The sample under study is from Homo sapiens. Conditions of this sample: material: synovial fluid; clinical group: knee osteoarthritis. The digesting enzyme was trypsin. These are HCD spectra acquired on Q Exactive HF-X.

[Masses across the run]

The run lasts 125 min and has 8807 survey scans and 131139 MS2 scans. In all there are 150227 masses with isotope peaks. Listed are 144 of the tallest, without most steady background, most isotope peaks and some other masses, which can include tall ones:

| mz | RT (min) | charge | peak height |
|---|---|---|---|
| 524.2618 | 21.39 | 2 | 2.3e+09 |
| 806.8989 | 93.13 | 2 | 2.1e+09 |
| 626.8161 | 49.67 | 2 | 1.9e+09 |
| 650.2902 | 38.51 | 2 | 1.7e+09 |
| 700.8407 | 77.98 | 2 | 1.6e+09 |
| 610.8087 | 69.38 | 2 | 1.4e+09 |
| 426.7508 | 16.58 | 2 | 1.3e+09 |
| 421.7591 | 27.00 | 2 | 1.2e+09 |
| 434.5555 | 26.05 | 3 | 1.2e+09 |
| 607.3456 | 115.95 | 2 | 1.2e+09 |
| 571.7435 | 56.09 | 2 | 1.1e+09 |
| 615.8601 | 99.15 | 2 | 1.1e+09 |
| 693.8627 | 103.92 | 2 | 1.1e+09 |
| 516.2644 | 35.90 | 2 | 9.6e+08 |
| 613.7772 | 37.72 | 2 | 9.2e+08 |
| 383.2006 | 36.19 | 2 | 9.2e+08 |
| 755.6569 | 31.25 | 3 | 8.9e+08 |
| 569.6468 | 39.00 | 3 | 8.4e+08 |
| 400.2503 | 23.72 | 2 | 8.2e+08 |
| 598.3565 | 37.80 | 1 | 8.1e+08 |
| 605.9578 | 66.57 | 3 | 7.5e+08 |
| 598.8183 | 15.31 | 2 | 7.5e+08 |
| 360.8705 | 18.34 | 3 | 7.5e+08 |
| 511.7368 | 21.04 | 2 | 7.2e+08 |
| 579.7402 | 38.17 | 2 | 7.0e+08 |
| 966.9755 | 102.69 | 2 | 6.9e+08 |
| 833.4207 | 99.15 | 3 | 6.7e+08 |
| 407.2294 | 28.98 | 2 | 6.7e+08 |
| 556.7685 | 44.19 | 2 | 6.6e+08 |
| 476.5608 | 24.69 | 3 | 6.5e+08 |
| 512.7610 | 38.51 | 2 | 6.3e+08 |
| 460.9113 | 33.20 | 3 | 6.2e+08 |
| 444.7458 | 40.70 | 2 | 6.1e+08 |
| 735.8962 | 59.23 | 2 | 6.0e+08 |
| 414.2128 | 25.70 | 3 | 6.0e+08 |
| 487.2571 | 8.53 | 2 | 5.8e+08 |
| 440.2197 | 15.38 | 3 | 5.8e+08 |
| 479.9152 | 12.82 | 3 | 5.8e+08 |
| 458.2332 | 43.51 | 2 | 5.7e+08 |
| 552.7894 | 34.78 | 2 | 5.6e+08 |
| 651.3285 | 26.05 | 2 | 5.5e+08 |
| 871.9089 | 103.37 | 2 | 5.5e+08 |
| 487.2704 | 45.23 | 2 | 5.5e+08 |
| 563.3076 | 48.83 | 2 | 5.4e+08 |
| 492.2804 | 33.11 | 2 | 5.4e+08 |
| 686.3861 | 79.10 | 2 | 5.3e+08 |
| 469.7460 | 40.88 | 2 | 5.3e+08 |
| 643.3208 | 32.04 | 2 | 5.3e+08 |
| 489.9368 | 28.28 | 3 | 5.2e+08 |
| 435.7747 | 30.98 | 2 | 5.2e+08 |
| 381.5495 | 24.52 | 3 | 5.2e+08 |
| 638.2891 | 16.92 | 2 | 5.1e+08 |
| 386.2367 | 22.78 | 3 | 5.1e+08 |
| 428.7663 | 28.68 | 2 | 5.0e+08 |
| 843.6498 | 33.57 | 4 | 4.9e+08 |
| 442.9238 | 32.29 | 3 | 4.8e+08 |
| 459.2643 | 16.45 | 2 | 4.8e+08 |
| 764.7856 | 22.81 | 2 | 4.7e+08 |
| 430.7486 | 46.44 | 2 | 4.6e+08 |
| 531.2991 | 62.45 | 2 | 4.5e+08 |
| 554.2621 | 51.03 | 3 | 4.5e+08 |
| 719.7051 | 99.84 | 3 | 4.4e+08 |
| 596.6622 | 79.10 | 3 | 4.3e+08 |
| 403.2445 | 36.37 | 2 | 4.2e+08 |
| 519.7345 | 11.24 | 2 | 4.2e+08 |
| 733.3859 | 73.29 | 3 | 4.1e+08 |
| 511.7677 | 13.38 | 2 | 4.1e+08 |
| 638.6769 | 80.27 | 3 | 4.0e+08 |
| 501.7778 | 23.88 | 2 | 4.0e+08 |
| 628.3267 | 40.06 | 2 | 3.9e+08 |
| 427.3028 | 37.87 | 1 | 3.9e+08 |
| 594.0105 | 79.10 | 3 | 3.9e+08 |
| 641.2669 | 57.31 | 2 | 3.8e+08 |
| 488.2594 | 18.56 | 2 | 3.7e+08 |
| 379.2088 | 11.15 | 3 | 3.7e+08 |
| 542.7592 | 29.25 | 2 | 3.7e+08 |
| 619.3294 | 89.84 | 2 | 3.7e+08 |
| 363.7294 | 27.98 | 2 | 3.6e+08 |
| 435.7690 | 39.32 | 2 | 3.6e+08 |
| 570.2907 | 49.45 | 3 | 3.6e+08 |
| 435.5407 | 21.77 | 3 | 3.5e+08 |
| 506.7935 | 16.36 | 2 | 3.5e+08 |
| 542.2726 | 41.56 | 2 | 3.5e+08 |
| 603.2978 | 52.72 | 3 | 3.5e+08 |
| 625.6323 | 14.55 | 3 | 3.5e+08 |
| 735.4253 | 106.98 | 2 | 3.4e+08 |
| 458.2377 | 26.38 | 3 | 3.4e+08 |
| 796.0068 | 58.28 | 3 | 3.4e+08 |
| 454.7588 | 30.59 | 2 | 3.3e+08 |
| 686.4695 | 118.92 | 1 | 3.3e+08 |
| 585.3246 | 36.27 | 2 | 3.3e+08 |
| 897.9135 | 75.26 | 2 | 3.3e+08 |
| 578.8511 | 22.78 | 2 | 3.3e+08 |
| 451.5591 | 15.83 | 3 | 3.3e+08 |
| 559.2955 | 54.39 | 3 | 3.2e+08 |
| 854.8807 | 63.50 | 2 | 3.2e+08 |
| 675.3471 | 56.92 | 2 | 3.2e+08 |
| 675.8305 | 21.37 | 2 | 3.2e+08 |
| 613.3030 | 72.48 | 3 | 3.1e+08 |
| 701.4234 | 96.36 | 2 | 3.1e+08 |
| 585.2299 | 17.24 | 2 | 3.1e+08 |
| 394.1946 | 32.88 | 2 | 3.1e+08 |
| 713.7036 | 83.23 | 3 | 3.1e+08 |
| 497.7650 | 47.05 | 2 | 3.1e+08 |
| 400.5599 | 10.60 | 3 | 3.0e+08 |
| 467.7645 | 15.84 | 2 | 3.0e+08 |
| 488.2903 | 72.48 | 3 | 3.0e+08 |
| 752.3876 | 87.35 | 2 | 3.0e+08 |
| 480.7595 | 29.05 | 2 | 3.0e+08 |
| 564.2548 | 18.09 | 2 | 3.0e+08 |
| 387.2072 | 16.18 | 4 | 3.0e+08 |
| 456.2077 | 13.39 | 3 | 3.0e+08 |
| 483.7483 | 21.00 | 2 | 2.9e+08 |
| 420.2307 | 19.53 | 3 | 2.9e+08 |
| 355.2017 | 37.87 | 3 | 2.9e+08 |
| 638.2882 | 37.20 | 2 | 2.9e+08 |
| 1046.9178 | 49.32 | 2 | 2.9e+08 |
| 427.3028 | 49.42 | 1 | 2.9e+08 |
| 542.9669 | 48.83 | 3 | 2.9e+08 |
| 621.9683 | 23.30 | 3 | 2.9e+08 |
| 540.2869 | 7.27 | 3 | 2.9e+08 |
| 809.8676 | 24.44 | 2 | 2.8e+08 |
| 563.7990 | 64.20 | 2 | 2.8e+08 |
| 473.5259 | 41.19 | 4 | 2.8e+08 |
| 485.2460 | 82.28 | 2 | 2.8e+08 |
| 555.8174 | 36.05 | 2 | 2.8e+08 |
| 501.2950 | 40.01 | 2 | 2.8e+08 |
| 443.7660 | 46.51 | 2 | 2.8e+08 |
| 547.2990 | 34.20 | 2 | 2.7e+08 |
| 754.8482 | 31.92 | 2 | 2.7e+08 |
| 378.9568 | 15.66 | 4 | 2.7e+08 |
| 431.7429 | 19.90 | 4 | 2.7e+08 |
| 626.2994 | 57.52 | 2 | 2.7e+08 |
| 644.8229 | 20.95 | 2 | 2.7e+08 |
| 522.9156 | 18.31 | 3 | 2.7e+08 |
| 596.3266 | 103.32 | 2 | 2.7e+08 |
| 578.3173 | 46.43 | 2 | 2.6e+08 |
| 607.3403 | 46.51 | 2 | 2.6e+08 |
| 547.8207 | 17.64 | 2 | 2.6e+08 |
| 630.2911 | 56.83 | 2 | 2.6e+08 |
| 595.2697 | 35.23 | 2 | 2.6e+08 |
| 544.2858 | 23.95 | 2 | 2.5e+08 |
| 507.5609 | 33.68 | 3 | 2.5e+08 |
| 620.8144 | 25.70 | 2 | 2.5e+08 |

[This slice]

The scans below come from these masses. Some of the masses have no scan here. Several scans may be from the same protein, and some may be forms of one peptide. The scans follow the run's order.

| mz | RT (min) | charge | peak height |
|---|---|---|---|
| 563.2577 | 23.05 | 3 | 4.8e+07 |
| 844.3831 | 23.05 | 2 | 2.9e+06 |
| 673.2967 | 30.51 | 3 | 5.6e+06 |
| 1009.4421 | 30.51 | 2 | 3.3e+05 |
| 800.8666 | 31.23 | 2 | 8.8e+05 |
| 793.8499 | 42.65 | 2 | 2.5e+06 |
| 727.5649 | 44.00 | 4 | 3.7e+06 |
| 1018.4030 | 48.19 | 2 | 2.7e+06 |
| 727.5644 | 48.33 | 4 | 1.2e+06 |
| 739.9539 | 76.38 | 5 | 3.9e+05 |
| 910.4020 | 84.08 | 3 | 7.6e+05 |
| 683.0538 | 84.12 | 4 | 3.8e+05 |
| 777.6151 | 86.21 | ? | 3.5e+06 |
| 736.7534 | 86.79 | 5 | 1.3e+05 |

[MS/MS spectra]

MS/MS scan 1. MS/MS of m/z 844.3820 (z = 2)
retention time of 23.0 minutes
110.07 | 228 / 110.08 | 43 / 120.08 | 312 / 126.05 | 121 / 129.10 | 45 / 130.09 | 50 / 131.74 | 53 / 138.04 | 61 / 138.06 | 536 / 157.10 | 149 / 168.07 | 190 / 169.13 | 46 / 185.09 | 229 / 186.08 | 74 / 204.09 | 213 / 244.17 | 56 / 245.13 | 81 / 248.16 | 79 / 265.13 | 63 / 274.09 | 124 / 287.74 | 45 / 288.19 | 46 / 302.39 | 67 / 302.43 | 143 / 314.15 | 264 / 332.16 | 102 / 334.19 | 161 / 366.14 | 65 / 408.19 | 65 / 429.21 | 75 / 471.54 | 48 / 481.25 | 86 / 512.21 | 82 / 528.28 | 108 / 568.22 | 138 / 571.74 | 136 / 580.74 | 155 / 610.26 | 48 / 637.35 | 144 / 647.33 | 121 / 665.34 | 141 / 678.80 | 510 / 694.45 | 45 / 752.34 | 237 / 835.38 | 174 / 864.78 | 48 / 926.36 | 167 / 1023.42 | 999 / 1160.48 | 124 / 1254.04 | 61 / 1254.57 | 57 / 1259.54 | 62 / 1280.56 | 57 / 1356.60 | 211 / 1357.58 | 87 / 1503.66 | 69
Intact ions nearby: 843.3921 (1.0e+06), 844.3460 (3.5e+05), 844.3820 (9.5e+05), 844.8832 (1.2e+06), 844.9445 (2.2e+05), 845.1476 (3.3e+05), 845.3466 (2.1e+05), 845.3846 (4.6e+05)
Peak labels: 248.16 [y2 +TK], 408.19 [y3 +C[Carbamidomethyl]], 568.22 [y4 +C[Carbamidomethyl]], 926.36 [y8], 1023.42 [y9 +P], 512.21 [y9²⁺], 1160.48 [y10 +H], 580.74 [y10²⁺], 1259.54 [y11 +V], 1356.60 [y12 +P], 678.80 [y12²⁺], 1503.66 [y13 +F], 752.34 [y13²⁺], 185.09 [b2 +SP], 332.16 [b3 +F], 429.21 [b4 +P], 528.28 [b5 +V], 665.34 [b6 +H], 1280.56 [b12], 129.10 [y1-H2O], 130.09 [y1-NH3], 571.74 [y10-H2O²⁺], 314.15 [b3-H2O], 647.33 [b6-H2O], 157.10 [a2], 637.35 [a6], 835.38 [parent-H2O²⁺], 245.13 [int(PF)], 334.19 [int(PVH)], 110.07 [immonium H], 120.08 [immonium F]
Candidate: SPFPVHPGTAEC[Carbamidomethyl]C[Carbamidomethyl]TK
Probability correct: 99%
From: Vitamin D-binding protein (GC, P02774)

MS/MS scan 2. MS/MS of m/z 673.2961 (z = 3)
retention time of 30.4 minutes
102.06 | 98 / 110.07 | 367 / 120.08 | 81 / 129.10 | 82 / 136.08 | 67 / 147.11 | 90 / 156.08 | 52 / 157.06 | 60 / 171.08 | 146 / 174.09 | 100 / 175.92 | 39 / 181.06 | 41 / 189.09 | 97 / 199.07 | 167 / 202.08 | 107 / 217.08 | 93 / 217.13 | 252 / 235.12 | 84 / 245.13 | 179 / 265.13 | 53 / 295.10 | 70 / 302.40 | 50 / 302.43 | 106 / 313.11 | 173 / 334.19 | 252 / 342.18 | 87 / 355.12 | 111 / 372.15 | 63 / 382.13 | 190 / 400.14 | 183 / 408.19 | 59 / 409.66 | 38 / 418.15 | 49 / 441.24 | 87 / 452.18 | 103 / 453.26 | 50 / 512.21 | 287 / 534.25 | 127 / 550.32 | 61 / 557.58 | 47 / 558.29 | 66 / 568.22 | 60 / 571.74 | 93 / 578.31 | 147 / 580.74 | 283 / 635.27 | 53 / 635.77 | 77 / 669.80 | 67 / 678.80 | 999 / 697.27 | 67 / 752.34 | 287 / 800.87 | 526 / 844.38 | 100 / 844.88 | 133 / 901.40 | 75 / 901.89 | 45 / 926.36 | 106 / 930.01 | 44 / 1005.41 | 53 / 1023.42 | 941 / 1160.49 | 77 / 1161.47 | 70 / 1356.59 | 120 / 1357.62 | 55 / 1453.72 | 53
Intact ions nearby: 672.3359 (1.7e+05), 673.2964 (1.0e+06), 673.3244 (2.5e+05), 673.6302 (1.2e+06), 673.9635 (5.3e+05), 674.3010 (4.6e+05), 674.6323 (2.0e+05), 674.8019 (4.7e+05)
Against scan 1, the neutral mass is about 330.12 Da heavier. The peaks in common include that scan's y8, y9, y9²⁺, y10, y10²⁺, y12, y12²⁺ and y13²⁺.
Peak labels: 147.11 [y1 +K], 408.19 [y3 +C[Carbamidomethyl]T], 568.22 [y4 +C[Carbamidomethyl]], 697.27 [y5 +E], 926.36 [y8 +GTA], 1023.42 [y9 +P], 512.21 [y9²⁺], 1160.49 [y10 +H], 580.74 [y10²⁺], 1356.59 [y12 +PV], 678.80 [y12²⁺], 752.34 [y13²⁺ +F], 800.87 [y14²⁺ +P], 844.38 [y15²⁺ +S], 901.40 [y16²⁺ +N], 217.08 [b2 +ES], 418.15 [b4 +NS], 129.10 [y1-H2O], 1005.41 [y9-H2O], 571.74 [y10-H2O²⁺], 669.80 [y12-H2O²⁺], 199.07 [b2-H2O], 313.11 [b3-H2O], 400.14 [b4-H2O], 102.06 [a1], 189.09 [a2], 174.09 [int(SN-CO)], 202.08 [int(SN)], 217.13 [int(PF-CO)], 235.12 [int(HP)], 245.13 [int(PF)], 334.19 [int(PVH)], 342.18 [int(PFP)], 578.31 [int(PFPVH)], 110.07 [immonium H], 120.08 [immonium F], 844.88 [y15²⁺+i]
Candidate: ESNSPFPVHPGTAEC[Carbamidomethyl]C[Carbamidomethyl]TK
Probability correct: 99%
From: Vitamin D-binding protein (GC, P02774)

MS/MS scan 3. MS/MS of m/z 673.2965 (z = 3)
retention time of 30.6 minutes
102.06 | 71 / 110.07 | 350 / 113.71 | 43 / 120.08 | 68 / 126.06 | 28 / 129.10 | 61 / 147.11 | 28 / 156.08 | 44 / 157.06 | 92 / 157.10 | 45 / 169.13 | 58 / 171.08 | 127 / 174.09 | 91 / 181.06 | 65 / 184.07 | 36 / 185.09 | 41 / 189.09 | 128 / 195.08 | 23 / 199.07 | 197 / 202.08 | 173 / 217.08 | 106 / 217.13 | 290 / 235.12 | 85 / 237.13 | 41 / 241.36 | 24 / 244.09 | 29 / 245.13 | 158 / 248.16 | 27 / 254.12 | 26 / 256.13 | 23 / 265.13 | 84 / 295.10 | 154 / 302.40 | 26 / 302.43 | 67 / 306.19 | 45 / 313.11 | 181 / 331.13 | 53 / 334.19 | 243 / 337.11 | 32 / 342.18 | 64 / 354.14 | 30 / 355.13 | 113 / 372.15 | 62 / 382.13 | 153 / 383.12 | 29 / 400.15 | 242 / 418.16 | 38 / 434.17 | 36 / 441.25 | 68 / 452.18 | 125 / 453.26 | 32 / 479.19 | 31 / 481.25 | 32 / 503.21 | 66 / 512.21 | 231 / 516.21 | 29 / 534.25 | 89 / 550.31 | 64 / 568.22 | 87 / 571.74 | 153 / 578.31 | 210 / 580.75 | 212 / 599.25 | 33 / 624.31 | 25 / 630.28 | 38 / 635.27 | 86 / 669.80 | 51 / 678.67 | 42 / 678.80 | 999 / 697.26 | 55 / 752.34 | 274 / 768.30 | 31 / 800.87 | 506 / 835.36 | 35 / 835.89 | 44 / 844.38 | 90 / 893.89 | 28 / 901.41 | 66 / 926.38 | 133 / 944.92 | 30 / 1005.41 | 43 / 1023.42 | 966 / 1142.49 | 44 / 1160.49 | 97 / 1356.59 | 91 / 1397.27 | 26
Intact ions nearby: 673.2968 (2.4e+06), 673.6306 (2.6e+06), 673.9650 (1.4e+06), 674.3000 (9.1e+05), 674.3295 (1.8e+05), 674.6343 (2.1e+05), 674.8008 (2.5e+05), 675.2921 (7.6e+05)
The same precursor as scan 2 and at about the same time. The peaks in common include scan 2's y10, y10²⁺, y12, y12²⁺, y13²⁺, y14²⁺, y15²⁺ and y16²⁺.
Peak labels: 147.11 [y1 +K], 248.16 [y2 +T], 568.22 [y4 +C[Carbamidomethyl]C[Carbamidomethyl]], 697.26 [y5 +E], 768.30 [y6 +A], 926.38 [y8 +GT], 1023.42 [y9 +P], 512.21 [y9²⁺], 1160.49 [y10 +H], 580.75 [y10²⁺], 630.28 [y11²⁺ +V], 1356.59 [y12 +P], 678.80 [y12²⁺], 752.34 [y13²⁺ +F], 800.87 [y14²⁺ +P], 844.38 [y15²⁺ +S], 901.41 [y16²⁺ +N], 944.92 [y17²⁺ +S], 217.08 [b2 +ES], 331.13 [b3 +N], 418.16 [b4 +S], 129.10 [y1-H2O], 1005.41 [y9-H2O], 503.21 [y9-H2O²⁺], 571.74 [y10-H2O²⁺], 669.80 [y12-H2O²⁺], 199.07 [b2-H2O], 313.11 [b3-H2O], 400.15 [b4-H2O], 102.06 [a1], 189.09 [a2], 157.10 [int(SP-CO)], 174.09 [int(SN-CO)], 184.07 [int(SN-H2O)], 185.09 [int(SP)], 202.08 [int(SN)], 217.13 [int(PF-CO)], 235.12 [int(HP)], 237.13 [int(VH)], 245.13 [int(PF)], 256.13 [int(PGT)], 334.19 [int(PVH)], 342.18 [int(PFP)], 441.25 [int(PFPV)], 578.31 [int(PFPVH)], 110.07 [immonium H], 120.08 [immonium F]
Candidate: ESNSPFPVHPGTAEC[Carbamidomethyl]C[Carbamidomethyl]TK
Probability correct: 99%
From: Vitamin D-binding protein (GC, P02774)

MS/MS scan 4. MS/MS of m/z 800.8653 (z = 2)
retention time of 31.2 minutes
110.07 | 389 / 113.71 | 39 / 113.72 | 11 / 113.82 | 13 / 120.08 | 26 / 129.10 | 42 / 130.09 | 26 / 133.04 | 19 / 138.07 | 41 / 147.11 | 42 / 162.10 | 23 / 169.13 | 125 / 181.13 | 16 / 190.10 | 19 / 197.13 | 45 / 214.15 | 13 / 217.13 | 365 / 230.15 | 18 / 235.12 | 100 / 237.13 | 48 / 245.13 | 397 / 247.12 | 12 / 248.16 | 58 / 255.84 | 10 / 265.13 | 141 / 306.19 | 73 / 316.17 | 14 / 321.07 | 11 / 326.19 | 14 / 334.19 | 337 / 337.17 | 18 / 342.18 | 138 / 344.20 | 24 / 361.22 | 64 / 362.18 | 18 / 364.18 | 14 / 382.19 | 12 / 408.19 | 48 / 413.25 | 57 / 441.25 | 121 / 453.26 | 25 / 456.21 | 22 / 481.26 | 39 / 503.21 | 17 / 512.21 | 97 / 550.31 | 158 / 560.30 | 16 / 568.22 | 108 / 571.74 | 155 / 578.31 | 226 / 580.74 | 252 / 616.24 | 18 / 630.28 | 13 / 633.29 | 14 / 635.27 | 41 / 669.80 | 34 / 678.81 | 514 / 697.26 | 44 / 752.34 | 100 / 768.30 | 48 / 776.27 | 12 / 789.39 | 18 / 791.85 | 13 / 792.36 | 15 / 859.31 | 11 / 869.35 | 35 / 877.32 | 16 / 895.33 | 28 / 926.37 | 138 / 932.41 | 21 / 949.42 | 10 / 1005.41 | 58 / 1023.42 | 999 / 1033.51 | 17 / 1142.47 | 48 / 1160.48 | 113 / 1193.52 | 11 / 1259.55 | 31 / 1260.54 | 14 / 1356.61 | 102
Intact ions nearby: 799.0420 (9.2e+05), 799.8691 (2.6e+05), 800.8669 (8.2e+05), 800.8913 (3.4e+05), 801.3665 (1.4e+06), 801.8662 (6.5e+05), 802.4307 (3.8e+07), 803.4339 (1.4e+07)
Against scan 1, this peptide measures about 87.03 Da lighter. Recurring here: scan 1's y9, y9²⁺, y10, y10²⁺, y11, y12, y12²⁺ and y13²⁺. Shifted by that mass: scan 1's b3 to 245.13 (b2 here), b4 to 342.18 (b3 here), b5 to 441.25 (b4 here), b6 to 578.31 (b5 here).
Peak labels: 147.11 [y1 +K], 248.16 [y2 +T], 408.19 [y3 +C[Carbamidomethyl]], 568.22 [y4 +C[Carbamidomethyl]], 697.26 [y5 +E], 768.30 [y6 +A], 869.35 [y7 +T], 926.37 [y8 +G], 1023.42 [y9 +P], 512.21 [y9²⁺], 1160.48 [y10 +H], 580.74 [y10²⁺], 1259.55 [y11 +V], 630.28 [y11²⁺], 1356.61 [y12 +P], 678.81 [y12²⁺], 752.34 [y13²⁺ +F], 245.13 [b2 +PF], 342.18 [b3 +P], 441.25 [b4 +V], 578.31 [b5 +H], 1033.51 [b10], 129.10 [y1-H2O], 130.09 [y1-NH3], 230.15 [y2-H2O], 1005.41 [y9-H2O], 503.21 [y9-H2O²⁺], 1142.47 [y10-H2O], 571.74 [y10-H2O²⁺], 669.80 [y12-H2O²⁺], 560.30 [b5-H2O], 217.13 [a2], 413.25 [a4], 550.31 [a5], 792.36 [parent-NH3²⁺], 169.13 [int(PV-CO)], 197.13 [int(PV)], 235.12 [int(HP)], 237.13 [int(VH)], 321.07 [int(C[Carbamidomethyl]C[Carbamidomethyl])], 334.19 [int(PVH)], 344.20 [int(FPV)], 456.21 [int(PGTAE)], 481.26 [int(FPVH)], 616.24 [int(PGTAEC[Carbamidomethyl])], 110.07 [immonium H], 120.08 [immonium F], 133.04 [immonium C(cam)]
Candidate: PFPVHPGTAEC[Carbamidomethyl]C[Carbamidomethyl]TK
Probability correct: 99%
From: Vitamin D-binding protein (GC, P02774)

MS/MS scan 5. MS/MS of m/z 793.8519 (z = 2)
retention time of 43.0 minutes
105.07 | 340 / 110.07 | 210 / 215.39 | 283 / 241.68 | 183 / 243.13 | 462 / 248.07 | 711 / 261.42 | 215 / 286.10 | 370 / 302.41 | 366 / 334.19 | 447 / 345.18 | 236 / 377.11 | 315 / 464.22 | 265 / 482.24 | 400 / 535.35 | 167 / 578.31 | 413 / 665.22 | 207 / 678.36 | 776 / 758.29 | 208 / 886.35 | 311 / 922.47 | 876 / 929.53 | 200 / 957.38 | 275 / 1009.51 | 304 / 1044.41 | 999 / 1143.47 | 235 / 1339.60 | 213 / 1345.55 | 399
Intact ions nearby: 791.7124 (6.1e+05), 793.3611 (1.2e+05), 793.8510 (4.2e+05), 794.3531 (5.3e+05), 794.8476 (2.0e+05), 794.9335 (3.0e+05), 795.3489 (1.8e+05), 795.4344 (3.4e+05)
Peak labels: 345.18 [y4], 482.24 [y5 +H], 678.36 [y7 +PV], 922.47 [y9 +PF], 1009.51 [y10 +S], 248.07 [b2 +SC[Carbamidomethyl]], 377.11 [b3 +E], 665.22 [b6 +SNS], 464.22 [y5-H2O], 334.19 [int(PVH)], 578.31 [int(PFPVH)], 110.07 [immonium H]
Candidate: SC[Carbamidomethyl]ESNSPFPVHPGTA
Probability correct: 99%
From: Vitamin D-binding protein (GC, P02774)

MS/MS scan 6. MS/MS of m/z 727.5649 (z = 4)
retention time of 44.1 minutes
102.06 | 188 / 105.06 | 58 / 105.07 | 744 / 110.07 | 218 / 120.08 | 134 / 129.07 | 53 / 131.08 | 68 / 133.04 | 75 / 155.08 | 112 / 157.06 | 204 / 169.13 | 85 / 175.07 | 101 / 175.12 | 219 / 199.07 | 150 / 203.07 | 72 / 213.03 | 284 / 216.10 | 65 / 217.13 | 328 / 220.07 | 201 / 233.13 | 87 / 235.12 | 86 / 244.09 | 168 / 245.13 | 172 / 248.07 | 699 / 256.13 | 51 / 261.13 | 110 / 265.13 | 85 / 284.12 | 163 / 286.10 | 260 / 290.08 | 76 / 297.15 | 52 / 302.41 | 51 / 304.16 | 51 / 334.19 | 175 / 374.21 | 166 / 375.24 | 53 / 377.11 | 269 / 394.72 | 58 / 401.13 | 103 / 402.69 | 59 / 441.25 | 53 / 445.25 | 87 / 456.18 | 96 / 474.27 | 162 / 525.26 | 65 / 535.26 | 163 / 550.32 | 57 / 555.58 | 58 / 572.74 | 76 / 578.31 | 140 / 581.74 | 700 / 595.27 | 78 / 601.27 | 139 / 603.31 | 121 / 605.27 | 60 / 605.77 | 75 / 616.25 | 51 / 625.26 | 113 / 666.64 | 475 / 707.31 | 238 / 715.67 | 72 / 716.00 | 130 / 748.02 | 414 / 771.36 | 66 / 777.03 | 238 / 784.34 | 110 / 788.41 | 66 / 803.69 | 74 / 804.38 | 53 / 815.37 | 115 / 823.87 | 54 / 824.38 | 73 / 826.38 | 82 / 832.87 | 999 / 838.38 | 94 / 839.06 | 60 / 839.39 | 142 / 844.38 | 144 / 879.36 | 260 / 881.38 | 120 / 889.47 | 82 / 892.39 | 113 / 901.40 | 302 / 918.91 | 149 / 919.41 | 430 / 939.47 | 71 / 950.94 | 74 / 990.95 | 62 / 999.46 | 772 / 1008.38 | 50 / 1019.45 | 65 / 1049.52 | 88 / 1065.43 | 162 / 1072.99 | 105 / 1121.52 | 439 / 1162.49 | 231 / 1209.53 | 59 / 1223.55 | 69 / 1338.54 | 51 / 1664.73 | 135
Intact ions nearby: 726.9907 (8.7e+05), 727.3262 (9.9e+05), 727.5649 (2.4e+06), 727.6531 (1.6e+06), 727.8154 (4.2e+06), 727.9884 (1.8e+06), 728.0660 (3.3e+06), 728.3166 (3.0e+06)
Peak labels: 175.12 [y1 +R], 304.16 [y2 +E], 474.27 [y4 +GL], 603.31 [y5 +E], 605.77 [y9²⁺], 716.00 [y18³⁺], 815.37 [y21³⁺ +NSP], 844.38 [y22³⁺ +S], 248.07 [b2 +SC[Carbamidomethyl]], 377.11 [b3 +E], 990.95 [y17-H2O²⁺], 220.07 [a2], 102.06 [immonium E], 110.07 [immonium H], 120.08 [immonium F], 133.04 [immonium C(cam)]
Candidate: SC[Carbamidomethyl]ESNSPFPVHPGTAEC[Carbamidomethyl]C[Carbamidomethyl]TK[Carboxymethyl]EGLER
Probability correct: 35%
From: Vitamin D-binding protein (GC, P02774), if the peptide is right

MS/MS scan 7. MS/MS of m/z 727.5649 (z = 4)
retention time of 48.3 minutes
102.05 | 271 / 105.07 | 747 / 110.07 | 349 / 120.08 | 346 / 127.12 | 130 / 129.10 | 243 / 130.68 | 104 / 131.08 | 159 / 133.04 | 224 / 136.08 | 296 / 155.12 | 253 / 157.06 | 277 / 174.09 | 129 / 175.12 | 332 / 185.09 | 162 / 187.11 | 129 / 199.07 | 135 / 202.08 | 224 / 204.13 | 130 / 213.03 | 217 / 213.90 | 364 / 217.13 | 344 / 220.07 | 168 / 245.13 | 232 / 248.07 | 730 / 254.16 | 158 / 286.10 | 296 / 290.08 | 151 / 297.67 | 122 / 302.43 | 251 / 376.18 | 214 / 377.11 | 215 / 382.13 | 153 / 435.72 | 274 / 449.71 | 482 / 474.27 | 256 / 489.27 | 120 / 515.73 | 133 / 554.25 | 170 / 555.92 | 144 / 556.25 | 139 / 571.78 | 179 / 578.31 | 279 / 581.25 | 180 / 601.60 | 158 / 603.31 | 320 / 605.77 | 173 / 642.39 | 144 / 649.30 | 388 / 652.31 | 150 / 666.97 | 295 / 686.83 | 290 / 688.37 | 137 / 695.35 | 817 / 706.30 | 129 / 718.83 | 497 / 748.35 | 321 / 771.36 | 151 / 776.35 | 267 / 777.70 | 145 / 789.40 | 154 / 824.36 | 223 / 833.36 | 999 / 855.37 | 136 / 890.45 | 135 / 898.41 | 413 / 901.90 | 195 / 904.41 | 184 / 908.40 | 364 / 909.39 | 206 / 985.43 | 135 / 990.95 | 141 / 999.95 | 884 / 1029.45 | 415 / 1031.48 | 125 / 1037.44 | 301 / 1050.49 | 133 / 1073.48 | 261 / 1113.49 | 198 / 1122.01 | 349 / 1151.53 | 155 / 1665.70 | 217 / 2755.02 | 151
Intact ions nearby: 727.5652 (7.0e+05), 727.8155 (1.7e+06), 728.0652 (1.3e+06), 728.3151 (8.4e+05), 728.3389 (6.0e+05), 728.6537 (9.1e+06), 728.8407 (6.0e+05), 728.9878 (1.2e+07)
Compared with scan 5, the neutral mass is about 1320.54 Da heavier. The peaks in common include scan 5's b2 and b3. Moved by the same mass: that scan's y4 to 1665.70 (y14 here).
Peak labels: 175.12 [y1 +R], 474.27 [y4 +GLE], 603.31 [y5 +E], 789.40 [y6 +K[Carboxymethyl]], 890.45 [y7 +T], 1050.49 [y8 +C[Carbamidomethyl]], 605.77 [y9²⁺ +C[Carbamidomethyl]], 1665.70 [y14], 833.36 [y14²⁺], 555.92 [y14³⁺], 901.90 [y15²⁺ +H], 601.60 [y15³⁺], 999.95 [y17²⁺ +PV], 666.97 [y17³⁺], 1073.48 [y18²⁺ +F], 1122.01 [y19²⁺ +P], 748.35 [y19³⁺], 248.07 [b2 +SC[Carbamidomethyl]], 377.11 [b3 +E], 824.36 [y14-H2O²⁺], 990.95 [y17-H2O²⁺], 1113.49 [y19-NH3²⁺], 220.07 [a2], 578.31 [int(PFPVH)], 102.05 [immonium E], 110.07 [immonium H], 120.08 [immonium F], 133.04 [immonium C(cam)]
Candidate: SC[Carbamidomethyl]ESNSPFPVHPGTAEC[Carbamidomethyl]C[Carbamidomethyl]TK[Carboxymethyl]EGLER
Probability correct: 75%
From: Vitamin D-binding protein (GC, P02774), if the peptide is right

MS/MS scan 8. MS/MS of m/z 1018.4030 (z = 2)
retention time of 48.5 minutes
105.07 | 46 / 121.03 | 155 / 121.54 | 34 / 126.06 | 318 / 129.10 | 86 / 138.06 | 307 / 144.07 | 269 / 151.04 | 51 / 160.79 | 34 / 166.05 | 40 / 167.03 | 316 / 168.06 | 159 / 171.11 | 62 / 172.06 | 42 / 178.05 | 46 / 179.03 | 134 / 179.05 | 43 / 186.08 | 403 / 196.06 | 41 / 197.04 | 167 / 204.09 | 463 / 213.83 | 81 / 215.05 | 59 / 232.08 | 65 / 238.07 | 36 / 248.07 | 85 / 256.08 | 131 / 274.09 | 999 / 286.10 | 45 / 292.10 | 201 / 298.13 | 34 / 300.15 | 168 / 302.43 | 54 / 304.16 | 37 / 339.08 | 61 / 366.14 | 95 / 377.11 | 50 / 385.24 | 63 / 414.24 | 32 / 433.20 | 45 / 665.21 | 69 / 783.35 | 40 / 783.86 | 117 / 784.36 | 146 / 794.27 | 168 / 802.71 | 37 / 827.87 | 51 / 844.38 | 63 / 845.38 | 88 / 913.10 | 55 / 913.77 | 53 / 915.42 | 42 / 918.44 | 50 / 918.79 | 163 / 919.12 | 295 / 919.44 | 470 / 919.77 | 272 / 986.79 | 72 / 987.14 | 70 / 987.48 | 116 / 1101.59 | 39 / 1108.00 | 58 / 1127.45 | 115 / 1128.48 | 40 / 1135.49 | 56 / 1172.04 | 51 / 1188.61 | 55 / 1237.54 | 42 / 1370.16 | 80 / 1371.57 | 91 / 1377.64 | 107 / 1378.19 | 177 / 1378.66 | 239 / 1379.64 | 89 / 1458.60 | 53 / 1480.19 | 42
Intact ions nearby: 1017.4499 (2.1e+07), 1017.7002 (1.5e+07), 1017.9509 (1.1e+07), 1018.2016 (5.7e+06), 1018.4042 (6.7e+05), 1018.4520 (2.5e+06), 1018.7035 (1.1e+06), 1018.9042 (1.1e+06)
Against scan 5, this peptide measures about 449.10 Da heavier. Recurring here: that scan's b2, b3 and b6. Moved by the same mass: scan 5's y4 to 794.27 (y7 here), y7 to 1127.45 (y10 here), y9 to 1371.57 (y12 here), y10 to 1458.60 (y13 here).
Peak labels: 179.05 [y1 +C[Carbamidomethyl]], 339.08 [y2 +C[Carbamidomethyl]], 794.27 [y7], 1127.45 [y10 +PVH], 1371.57 [y12 +PF], 1458.60 [y13 +S], 248.07 [b2 +SC[Carbamidomethyl]], 377.11 [b3 +E], 665.21 [b6 +SNS]
Candidate: SC[Carbamidomethyl]ESNSPFPVHPGTAEC[Carbamidomethyl]C[Carbamidomethyl]
Probability correct: 75%
From: Vitamin D-binding protein (GC, P02774), if the peptide is right

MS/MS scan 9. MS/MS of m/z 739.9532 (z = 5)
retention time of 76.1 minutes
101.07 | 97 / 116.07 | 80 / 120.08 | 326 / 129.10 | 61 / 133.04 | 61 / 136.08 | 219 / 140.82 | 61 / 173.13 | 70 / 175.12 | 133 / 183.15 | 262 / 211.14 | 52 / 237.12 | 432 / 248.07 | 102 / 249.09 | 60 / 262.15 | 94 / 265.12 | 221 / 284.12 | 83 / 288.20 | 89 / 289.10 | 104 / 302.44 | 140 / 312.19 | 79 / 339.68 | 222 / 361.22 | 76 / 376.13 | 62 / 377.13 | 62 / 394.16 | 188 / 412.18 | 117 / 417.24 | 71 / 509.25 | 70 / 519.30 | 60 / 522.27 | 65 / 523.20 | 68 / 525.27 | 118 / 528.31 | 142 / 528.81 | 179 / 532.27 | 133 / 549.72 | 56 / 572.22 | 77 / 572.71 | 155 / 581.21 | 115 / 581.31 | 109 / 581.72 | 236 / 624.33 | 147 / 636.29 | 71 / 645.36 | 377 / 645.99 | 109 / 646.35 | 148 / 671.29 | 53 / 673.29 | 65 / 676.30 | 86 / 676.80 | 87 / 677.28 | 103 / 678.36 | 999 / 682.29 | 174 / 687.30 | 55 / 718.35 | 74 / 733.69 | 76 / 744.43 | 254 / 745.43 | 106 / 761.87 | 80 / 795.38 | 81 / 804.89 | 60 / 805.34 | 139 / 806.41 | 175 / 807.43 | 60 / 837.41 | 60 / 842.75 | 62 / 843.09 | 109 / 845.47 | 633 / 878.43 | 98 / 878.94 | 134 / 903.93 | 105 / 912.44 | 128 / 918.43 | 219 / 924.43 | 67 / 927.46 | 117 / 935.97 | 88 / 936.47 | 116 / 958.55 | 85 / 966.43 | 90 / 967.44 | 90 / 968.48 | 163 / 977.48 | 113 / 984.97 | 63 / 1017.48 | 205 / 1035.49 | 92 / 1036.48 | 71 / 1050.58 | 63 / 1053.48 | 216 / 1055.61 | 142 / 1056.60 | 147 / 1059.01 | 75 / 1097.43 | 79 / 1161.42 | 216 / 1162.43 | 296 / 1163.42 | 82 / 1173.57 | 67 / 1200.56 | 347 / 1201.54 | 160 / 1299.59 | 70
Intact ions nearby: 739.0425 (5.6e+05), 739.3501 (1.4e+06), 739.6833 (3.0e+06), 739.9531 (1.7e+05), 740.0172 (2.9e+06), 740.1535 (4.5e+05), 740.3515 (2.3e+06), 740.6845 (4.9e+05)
Peak labels: 175.12 [y1 +R], 522.27 [y4 +EAF], 682.29 [y5 +C[Carbamidomethyl]], 795.38 [y6 +I], 924.43 [y7 +E], 676.30 [y11²⁺], 804.89 [b13²⁺], 878.43 [b14²⁺ +F], 977.48 [b16²⁺ +PT], 1059.01 [b17²⁺ +Y], 968.48 [b16-H2O²⁺], 101.07 [immonium Q], 120.08 [immonium F], 133.04 [immonium C(cam)], 136.08 [immonium Y], 676.80 [y11²⁺+i], 878.94 [b14²⁺+i]
Candidate: KLC[Carbamidomethyl]M[Oxidation]AALK[Carbamidomethyl]HQPQEFPTYVEPTNDEIC[Carbamidomethyl]EAFR
Probability correct: 20%
Also possible: KLC[Carbamidomethyl]M[Oxidation]AALKH[Carbamidomethyl]QPQEFPTYVEPTNDEIC[Carbamidomethyl]EAFR - 15%
Too few site-determining ions to place the modification firmly.
From: Vitamin D-binding protein (GC, P02774), if the peptide is right

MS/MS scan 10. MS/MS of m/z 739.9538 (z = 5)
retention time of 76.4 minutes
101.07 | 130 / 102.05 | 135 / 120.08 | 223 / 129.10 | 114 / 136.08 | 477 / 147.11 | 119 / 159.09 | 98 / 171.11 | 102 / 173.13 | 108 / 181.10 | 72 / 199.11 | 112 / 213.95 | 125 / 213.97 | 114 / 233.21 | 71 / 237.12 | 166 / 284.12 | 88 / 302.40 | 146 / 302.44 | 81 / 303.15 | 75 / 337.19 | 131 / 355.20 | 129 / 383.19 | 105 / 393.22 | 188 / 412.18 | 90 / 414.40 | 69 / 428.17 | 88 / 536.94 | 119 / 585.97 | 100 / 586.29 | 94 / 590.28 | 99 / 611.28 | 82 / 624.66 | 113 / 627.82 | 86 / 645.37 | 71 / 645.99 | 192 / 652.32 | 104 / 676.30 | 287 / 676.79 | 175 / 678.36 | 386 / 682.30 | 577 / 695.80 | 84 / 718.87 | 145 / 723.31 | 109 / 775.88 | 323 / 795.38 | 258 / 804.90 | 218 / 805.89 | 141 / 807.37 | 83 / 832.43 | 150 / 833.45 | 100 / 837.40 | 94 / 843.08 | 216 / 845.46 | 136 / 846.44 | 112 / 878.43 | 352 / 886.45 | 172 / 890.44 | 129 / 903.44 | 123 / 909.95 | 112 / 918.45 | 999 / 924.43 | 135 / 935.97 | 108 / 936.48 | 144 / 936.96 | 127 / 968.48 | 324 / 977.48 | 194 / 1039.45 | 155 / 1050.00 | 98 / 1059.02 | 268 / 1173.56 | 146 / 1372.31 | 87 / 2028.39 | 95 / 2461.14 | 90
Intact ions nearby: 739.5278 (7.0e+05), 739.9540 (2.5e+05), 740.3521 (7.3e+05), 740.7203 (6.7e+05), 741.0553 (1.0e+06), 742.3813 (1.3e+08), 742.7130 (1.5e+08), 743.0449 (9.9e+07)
Peak labels: 393.22 [y3 +AFR], 682.30 [y5 +C[Carbamidomethyl]E], 795.38 [y6 +I], 924.43 [y7 +E], 1039.45 [y8 +D], 676.30 [y11²⁺ +PTN], 627.82 [b10²⁺], 804.90 [b13²⁺ +PQE], 536.94 [b13³⁺], 878.43 [b14²⁺ +F], 585.97 [b14³⁺], 977.48 [b16²⁺ +PT], 1059.02 [b17²⁺ +Y], 886.45 [b22³⁺], 918.45 [b15-NH3²⁺], 968.48 [b16-H2O²⁺], 1050.00 [b17-H2O²⁺], 171.11 [int(PT-CO)], 181.10 [int(PT-H2O)], 199.11 [int(PT)], 428.17 [int(PTND)], 590.28 [int(PTYVE)], 101.07 [immonium Q], 102.05 [immonium E], 120.08 [immonium F], 136.08 [immonium Y]
Candidate: KLC[Carbamidomethyl]M[Oxidation]AALK[Carbamidomethyl]HQPQEFPTYVEPTNDEIC[Carbamidomethyl]EAFR
Probability correct: 20%
Also possible: KLC[Carbamidomethyl]M[Oxidation]AALKH[Carbamidomethyl]QPQEFPTYVEPTNDEIC[Carbamidomethyl]EAFR - 15%
Too few site-determining ions to place the modification firmly.
From: Vitamin D-binding protein (GC, P02774), if the peptide is right

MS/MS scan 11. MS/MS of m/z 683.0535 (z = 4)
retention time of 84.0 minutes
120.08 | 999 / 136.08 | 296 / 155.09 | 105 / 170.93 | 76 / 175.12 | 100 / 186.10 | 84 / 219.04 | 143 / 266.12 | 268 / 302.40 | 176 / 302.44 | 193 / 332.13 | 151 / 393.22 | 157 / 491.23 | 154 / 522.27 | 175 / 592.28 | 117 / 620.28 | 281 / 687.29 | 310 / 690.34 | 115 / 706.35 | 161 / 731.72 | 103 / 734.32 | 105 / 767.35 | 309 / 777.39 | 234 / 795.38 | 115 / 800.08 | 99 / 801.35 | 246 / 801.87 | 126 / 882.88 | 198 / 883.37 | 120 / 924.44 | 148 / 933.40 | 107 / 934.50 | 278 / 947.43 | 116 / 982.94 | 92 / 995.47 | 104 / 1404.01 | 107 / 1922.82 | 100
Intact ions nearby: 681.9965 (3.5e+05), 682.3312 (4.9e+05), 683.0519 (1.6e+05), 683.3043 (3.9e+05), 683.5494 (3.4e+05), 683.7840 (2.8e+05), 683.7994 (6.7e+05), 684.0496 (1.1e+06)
Peak labels: 175.12 [y1 +R], 393.22 [y3 +AF], 522.27 [y4 +E], 795.38 [y6 +IC[Carbamidomethyl]], 924.44 [y7 +E], 687.29 [y11²⁺], 801.35 [y13²⁺ +VE], 882.88 [y14²⁺ +Y], 933.40 [y15²⁺ +T], 266.12 [b2 +HQ], 491.23 [b4 +PQ], 620.28 [b5 +E], 767.35 [b6 +F], 947.43 [b8-H2O], 592.28 [a5], 120.08 [immonium F], 136.08 [immonium Y]
Candidate: HQPQEFPTYVEPTNDEIC[Carbamidomethyl]EAFR, carrying a sodium ion in place of a proton (+21.982 Da) at an undetermined site
Probability correct: 90%
From: Vitamin D-binding protein (GC, P02774)

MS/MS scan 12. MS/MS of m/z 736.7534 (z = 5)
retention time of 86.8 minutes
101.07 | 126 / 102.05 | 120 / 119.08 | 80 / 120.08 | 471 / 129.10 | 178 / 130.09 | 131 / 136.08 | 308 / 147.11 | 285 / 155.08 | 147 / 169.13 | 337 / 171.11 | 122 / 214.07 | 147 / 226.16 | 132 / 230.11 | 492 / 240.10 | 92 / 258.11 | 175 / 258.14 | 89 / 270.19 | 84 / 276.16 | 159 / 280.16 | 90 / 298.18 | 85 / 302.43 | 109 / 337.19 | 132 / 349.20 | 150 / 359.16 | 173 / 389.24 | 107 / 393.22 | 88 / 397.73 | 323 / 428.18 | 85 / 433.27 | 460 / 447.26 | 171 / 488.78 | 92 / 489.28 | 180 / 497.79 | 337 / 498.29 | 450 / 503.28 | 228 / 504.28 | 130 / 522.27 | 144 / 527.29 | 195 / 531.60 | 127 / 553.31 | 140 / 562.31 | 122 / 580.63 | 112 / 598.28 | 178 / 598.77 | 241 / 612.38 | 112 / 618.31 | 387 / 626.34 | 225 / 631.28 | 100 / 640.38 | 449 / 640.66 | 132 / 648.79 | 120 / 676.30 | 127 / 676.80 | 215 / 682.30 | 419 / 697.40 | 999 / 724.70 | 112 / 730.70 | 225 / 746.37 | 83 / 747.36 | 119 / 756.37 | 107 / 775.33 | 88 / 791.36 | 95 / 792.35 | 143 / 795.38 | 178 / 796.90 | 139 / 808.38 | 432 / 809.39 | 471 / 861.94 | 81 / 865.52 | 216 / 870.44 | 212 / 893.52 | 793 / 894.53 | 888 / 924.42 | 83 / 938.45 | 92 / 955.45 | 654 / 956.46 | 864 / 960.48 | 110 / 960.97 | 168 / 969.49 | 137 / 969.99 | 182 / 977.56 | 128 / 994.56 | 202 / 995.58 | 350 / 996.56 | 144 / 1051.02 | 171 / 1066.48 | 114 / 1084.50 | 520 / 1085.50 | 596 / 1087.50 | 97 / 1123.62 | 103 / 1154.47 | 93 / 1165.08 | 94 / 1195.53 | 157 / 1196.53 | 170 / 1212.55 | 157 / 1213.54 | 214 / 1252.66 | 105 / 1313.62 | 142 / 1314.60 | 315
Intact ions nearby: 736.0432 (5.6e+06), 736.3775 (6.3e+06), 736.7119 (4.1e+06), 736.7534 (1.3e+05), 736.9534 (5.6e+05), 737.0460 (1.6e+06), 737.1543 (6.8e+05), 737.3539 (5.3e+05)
Peak labels: 393.22 [y3 +AFR], 522.27 [y4 +E], 682.30 [y5 +C[Carbamidomethyl]], 795.38 [y6 +I], 924.42 [y7 +E], 676.30 [y11²⁺], 796.90 [b13²⁺], 531.60 [b13³⁺], 870.44 [b14²⁺ +F], 580.63 [b14³⁺], 969.49 [b16²⁺ +PT], 1051.02 [b17²⁺ +Y], 1165.08 [b19²⁺ +VE], 1212.55 [y20-H2O²⁺], 960.48 [b16-H2O²⁺], 960.97 [b16-NH3²⁺], 101.07 [immonium Q], 102.05 [immonium E], 120.08 [immonium F], 136.08 [immonium Y], 969.99 [b16²⁺+i]
Candidate: KLC[Carbamidomethyl]MAALK[Carbamidomethyl]HQPQEFPTYVEPTNDEIC[Carbamidomethyl]EAFR
Probability correct: 15%
Also possible: KLC[Carbamidomethyl]MAALKH[Carbamidomethyl]QPQEFPTYVEPTNDEIC[Carbamidomethyl]EAFR - 10%
Too few site-determining ions to place the modification firmly.
From: Vitamin D-binding protein (GC, P02774), if the peptide is right

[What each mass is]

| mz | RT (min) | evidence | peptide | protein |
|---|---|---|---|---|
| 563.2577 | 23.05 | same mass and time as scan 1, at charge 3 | SPFPVHPGTAEC[Carbamidomethyl]C[Carbamidomethyl]TK | GC |
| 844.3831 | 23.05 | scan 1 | SPFPVHPGTAEC[Carbamidomethyl]C[Carbamidomethyl]TK | GC |
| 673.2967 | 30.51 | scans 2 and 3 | ESNSPFPVHPGTAEC[Carbamidomethyl]C[Carbamidomethyl]TK | GC |
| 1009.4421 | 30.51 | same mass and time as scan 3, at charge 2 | ESNSPFPVHPGTAEC[Carbamidomethyl]C[Carbamidomethyl]TK | GC |
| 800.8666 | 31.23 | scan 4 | PFPVHPGTAEC[Carbamidomethyl]C[Carbamidomethyl]TK | GC |
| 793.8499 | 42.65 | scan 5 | SC[Carbamidomethyl]ESNSPFPVHPGTA | GC |
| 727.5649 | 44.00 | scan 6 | SC[Carbamidomethyl]ESNSPFPVHPGTAEC[Carbamidomethyl]C[Carbamidomethyl]TK[Carboxymethyl]EGLER (only a guess) | GC, if the peptide is right |
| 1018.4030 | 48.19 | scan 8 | SC[Carbamidomethyl]ESNSPFPVHPGTAEC[Carbamidomethyl]C[Carbamidomethyl] (uncertain) | GC, if the peptide is right |
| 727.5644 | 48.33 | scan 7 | SC[Carbamidomethyl]ESNSPFPVHPGTAEC[Carbamidomethyl]C[Carbamidomethyl]TK[Carboxymethyl]EGLER (uncertain) | GC, if the peptide is right |
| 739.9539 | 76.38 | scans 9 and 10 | KLC[Carbamidomethyl]M[Oxidation]AALK[Carbamidomethyl]HQPQEFPTYVEPTNDEIC[Carbamidomethyl]EAFR (only a guess) | GC, if the peptide is right |
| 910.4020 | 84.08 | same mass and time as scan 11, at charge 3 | HQPQEFPTYVEPTNDEIC[Carbamidomethyl]EAFR plus a sodium ion in place of a proton (+21.982 Da), site not determined | GC |
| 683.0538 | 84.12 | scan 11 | HQPQEFPTYVEPTNDEIC[Carbamidomethyl]EAFR and a sodium ion in place of a proton (+21.982 Da), position not fixed by the fragments | GC |
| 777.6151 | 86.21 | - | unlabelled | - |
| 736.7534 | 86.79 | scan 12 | KLC[Carbamidomethyl]MAALK[Carbamidomethyl]HQPQEFPTYVEPTNDEIC[Carbamidomethyl]EAFR (only a guess) | GC, if the peptide is right |

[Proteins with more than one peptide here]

- Scans 1, 2, 3, 4, 5 and 11: 5 peptides of Vitamin D-binding protein (GC, P02774). These scans cover residues 95-114 and 128-149 of its 474 residues. Scans 6, 7, 8, 9, 10 and 12 may belong here too.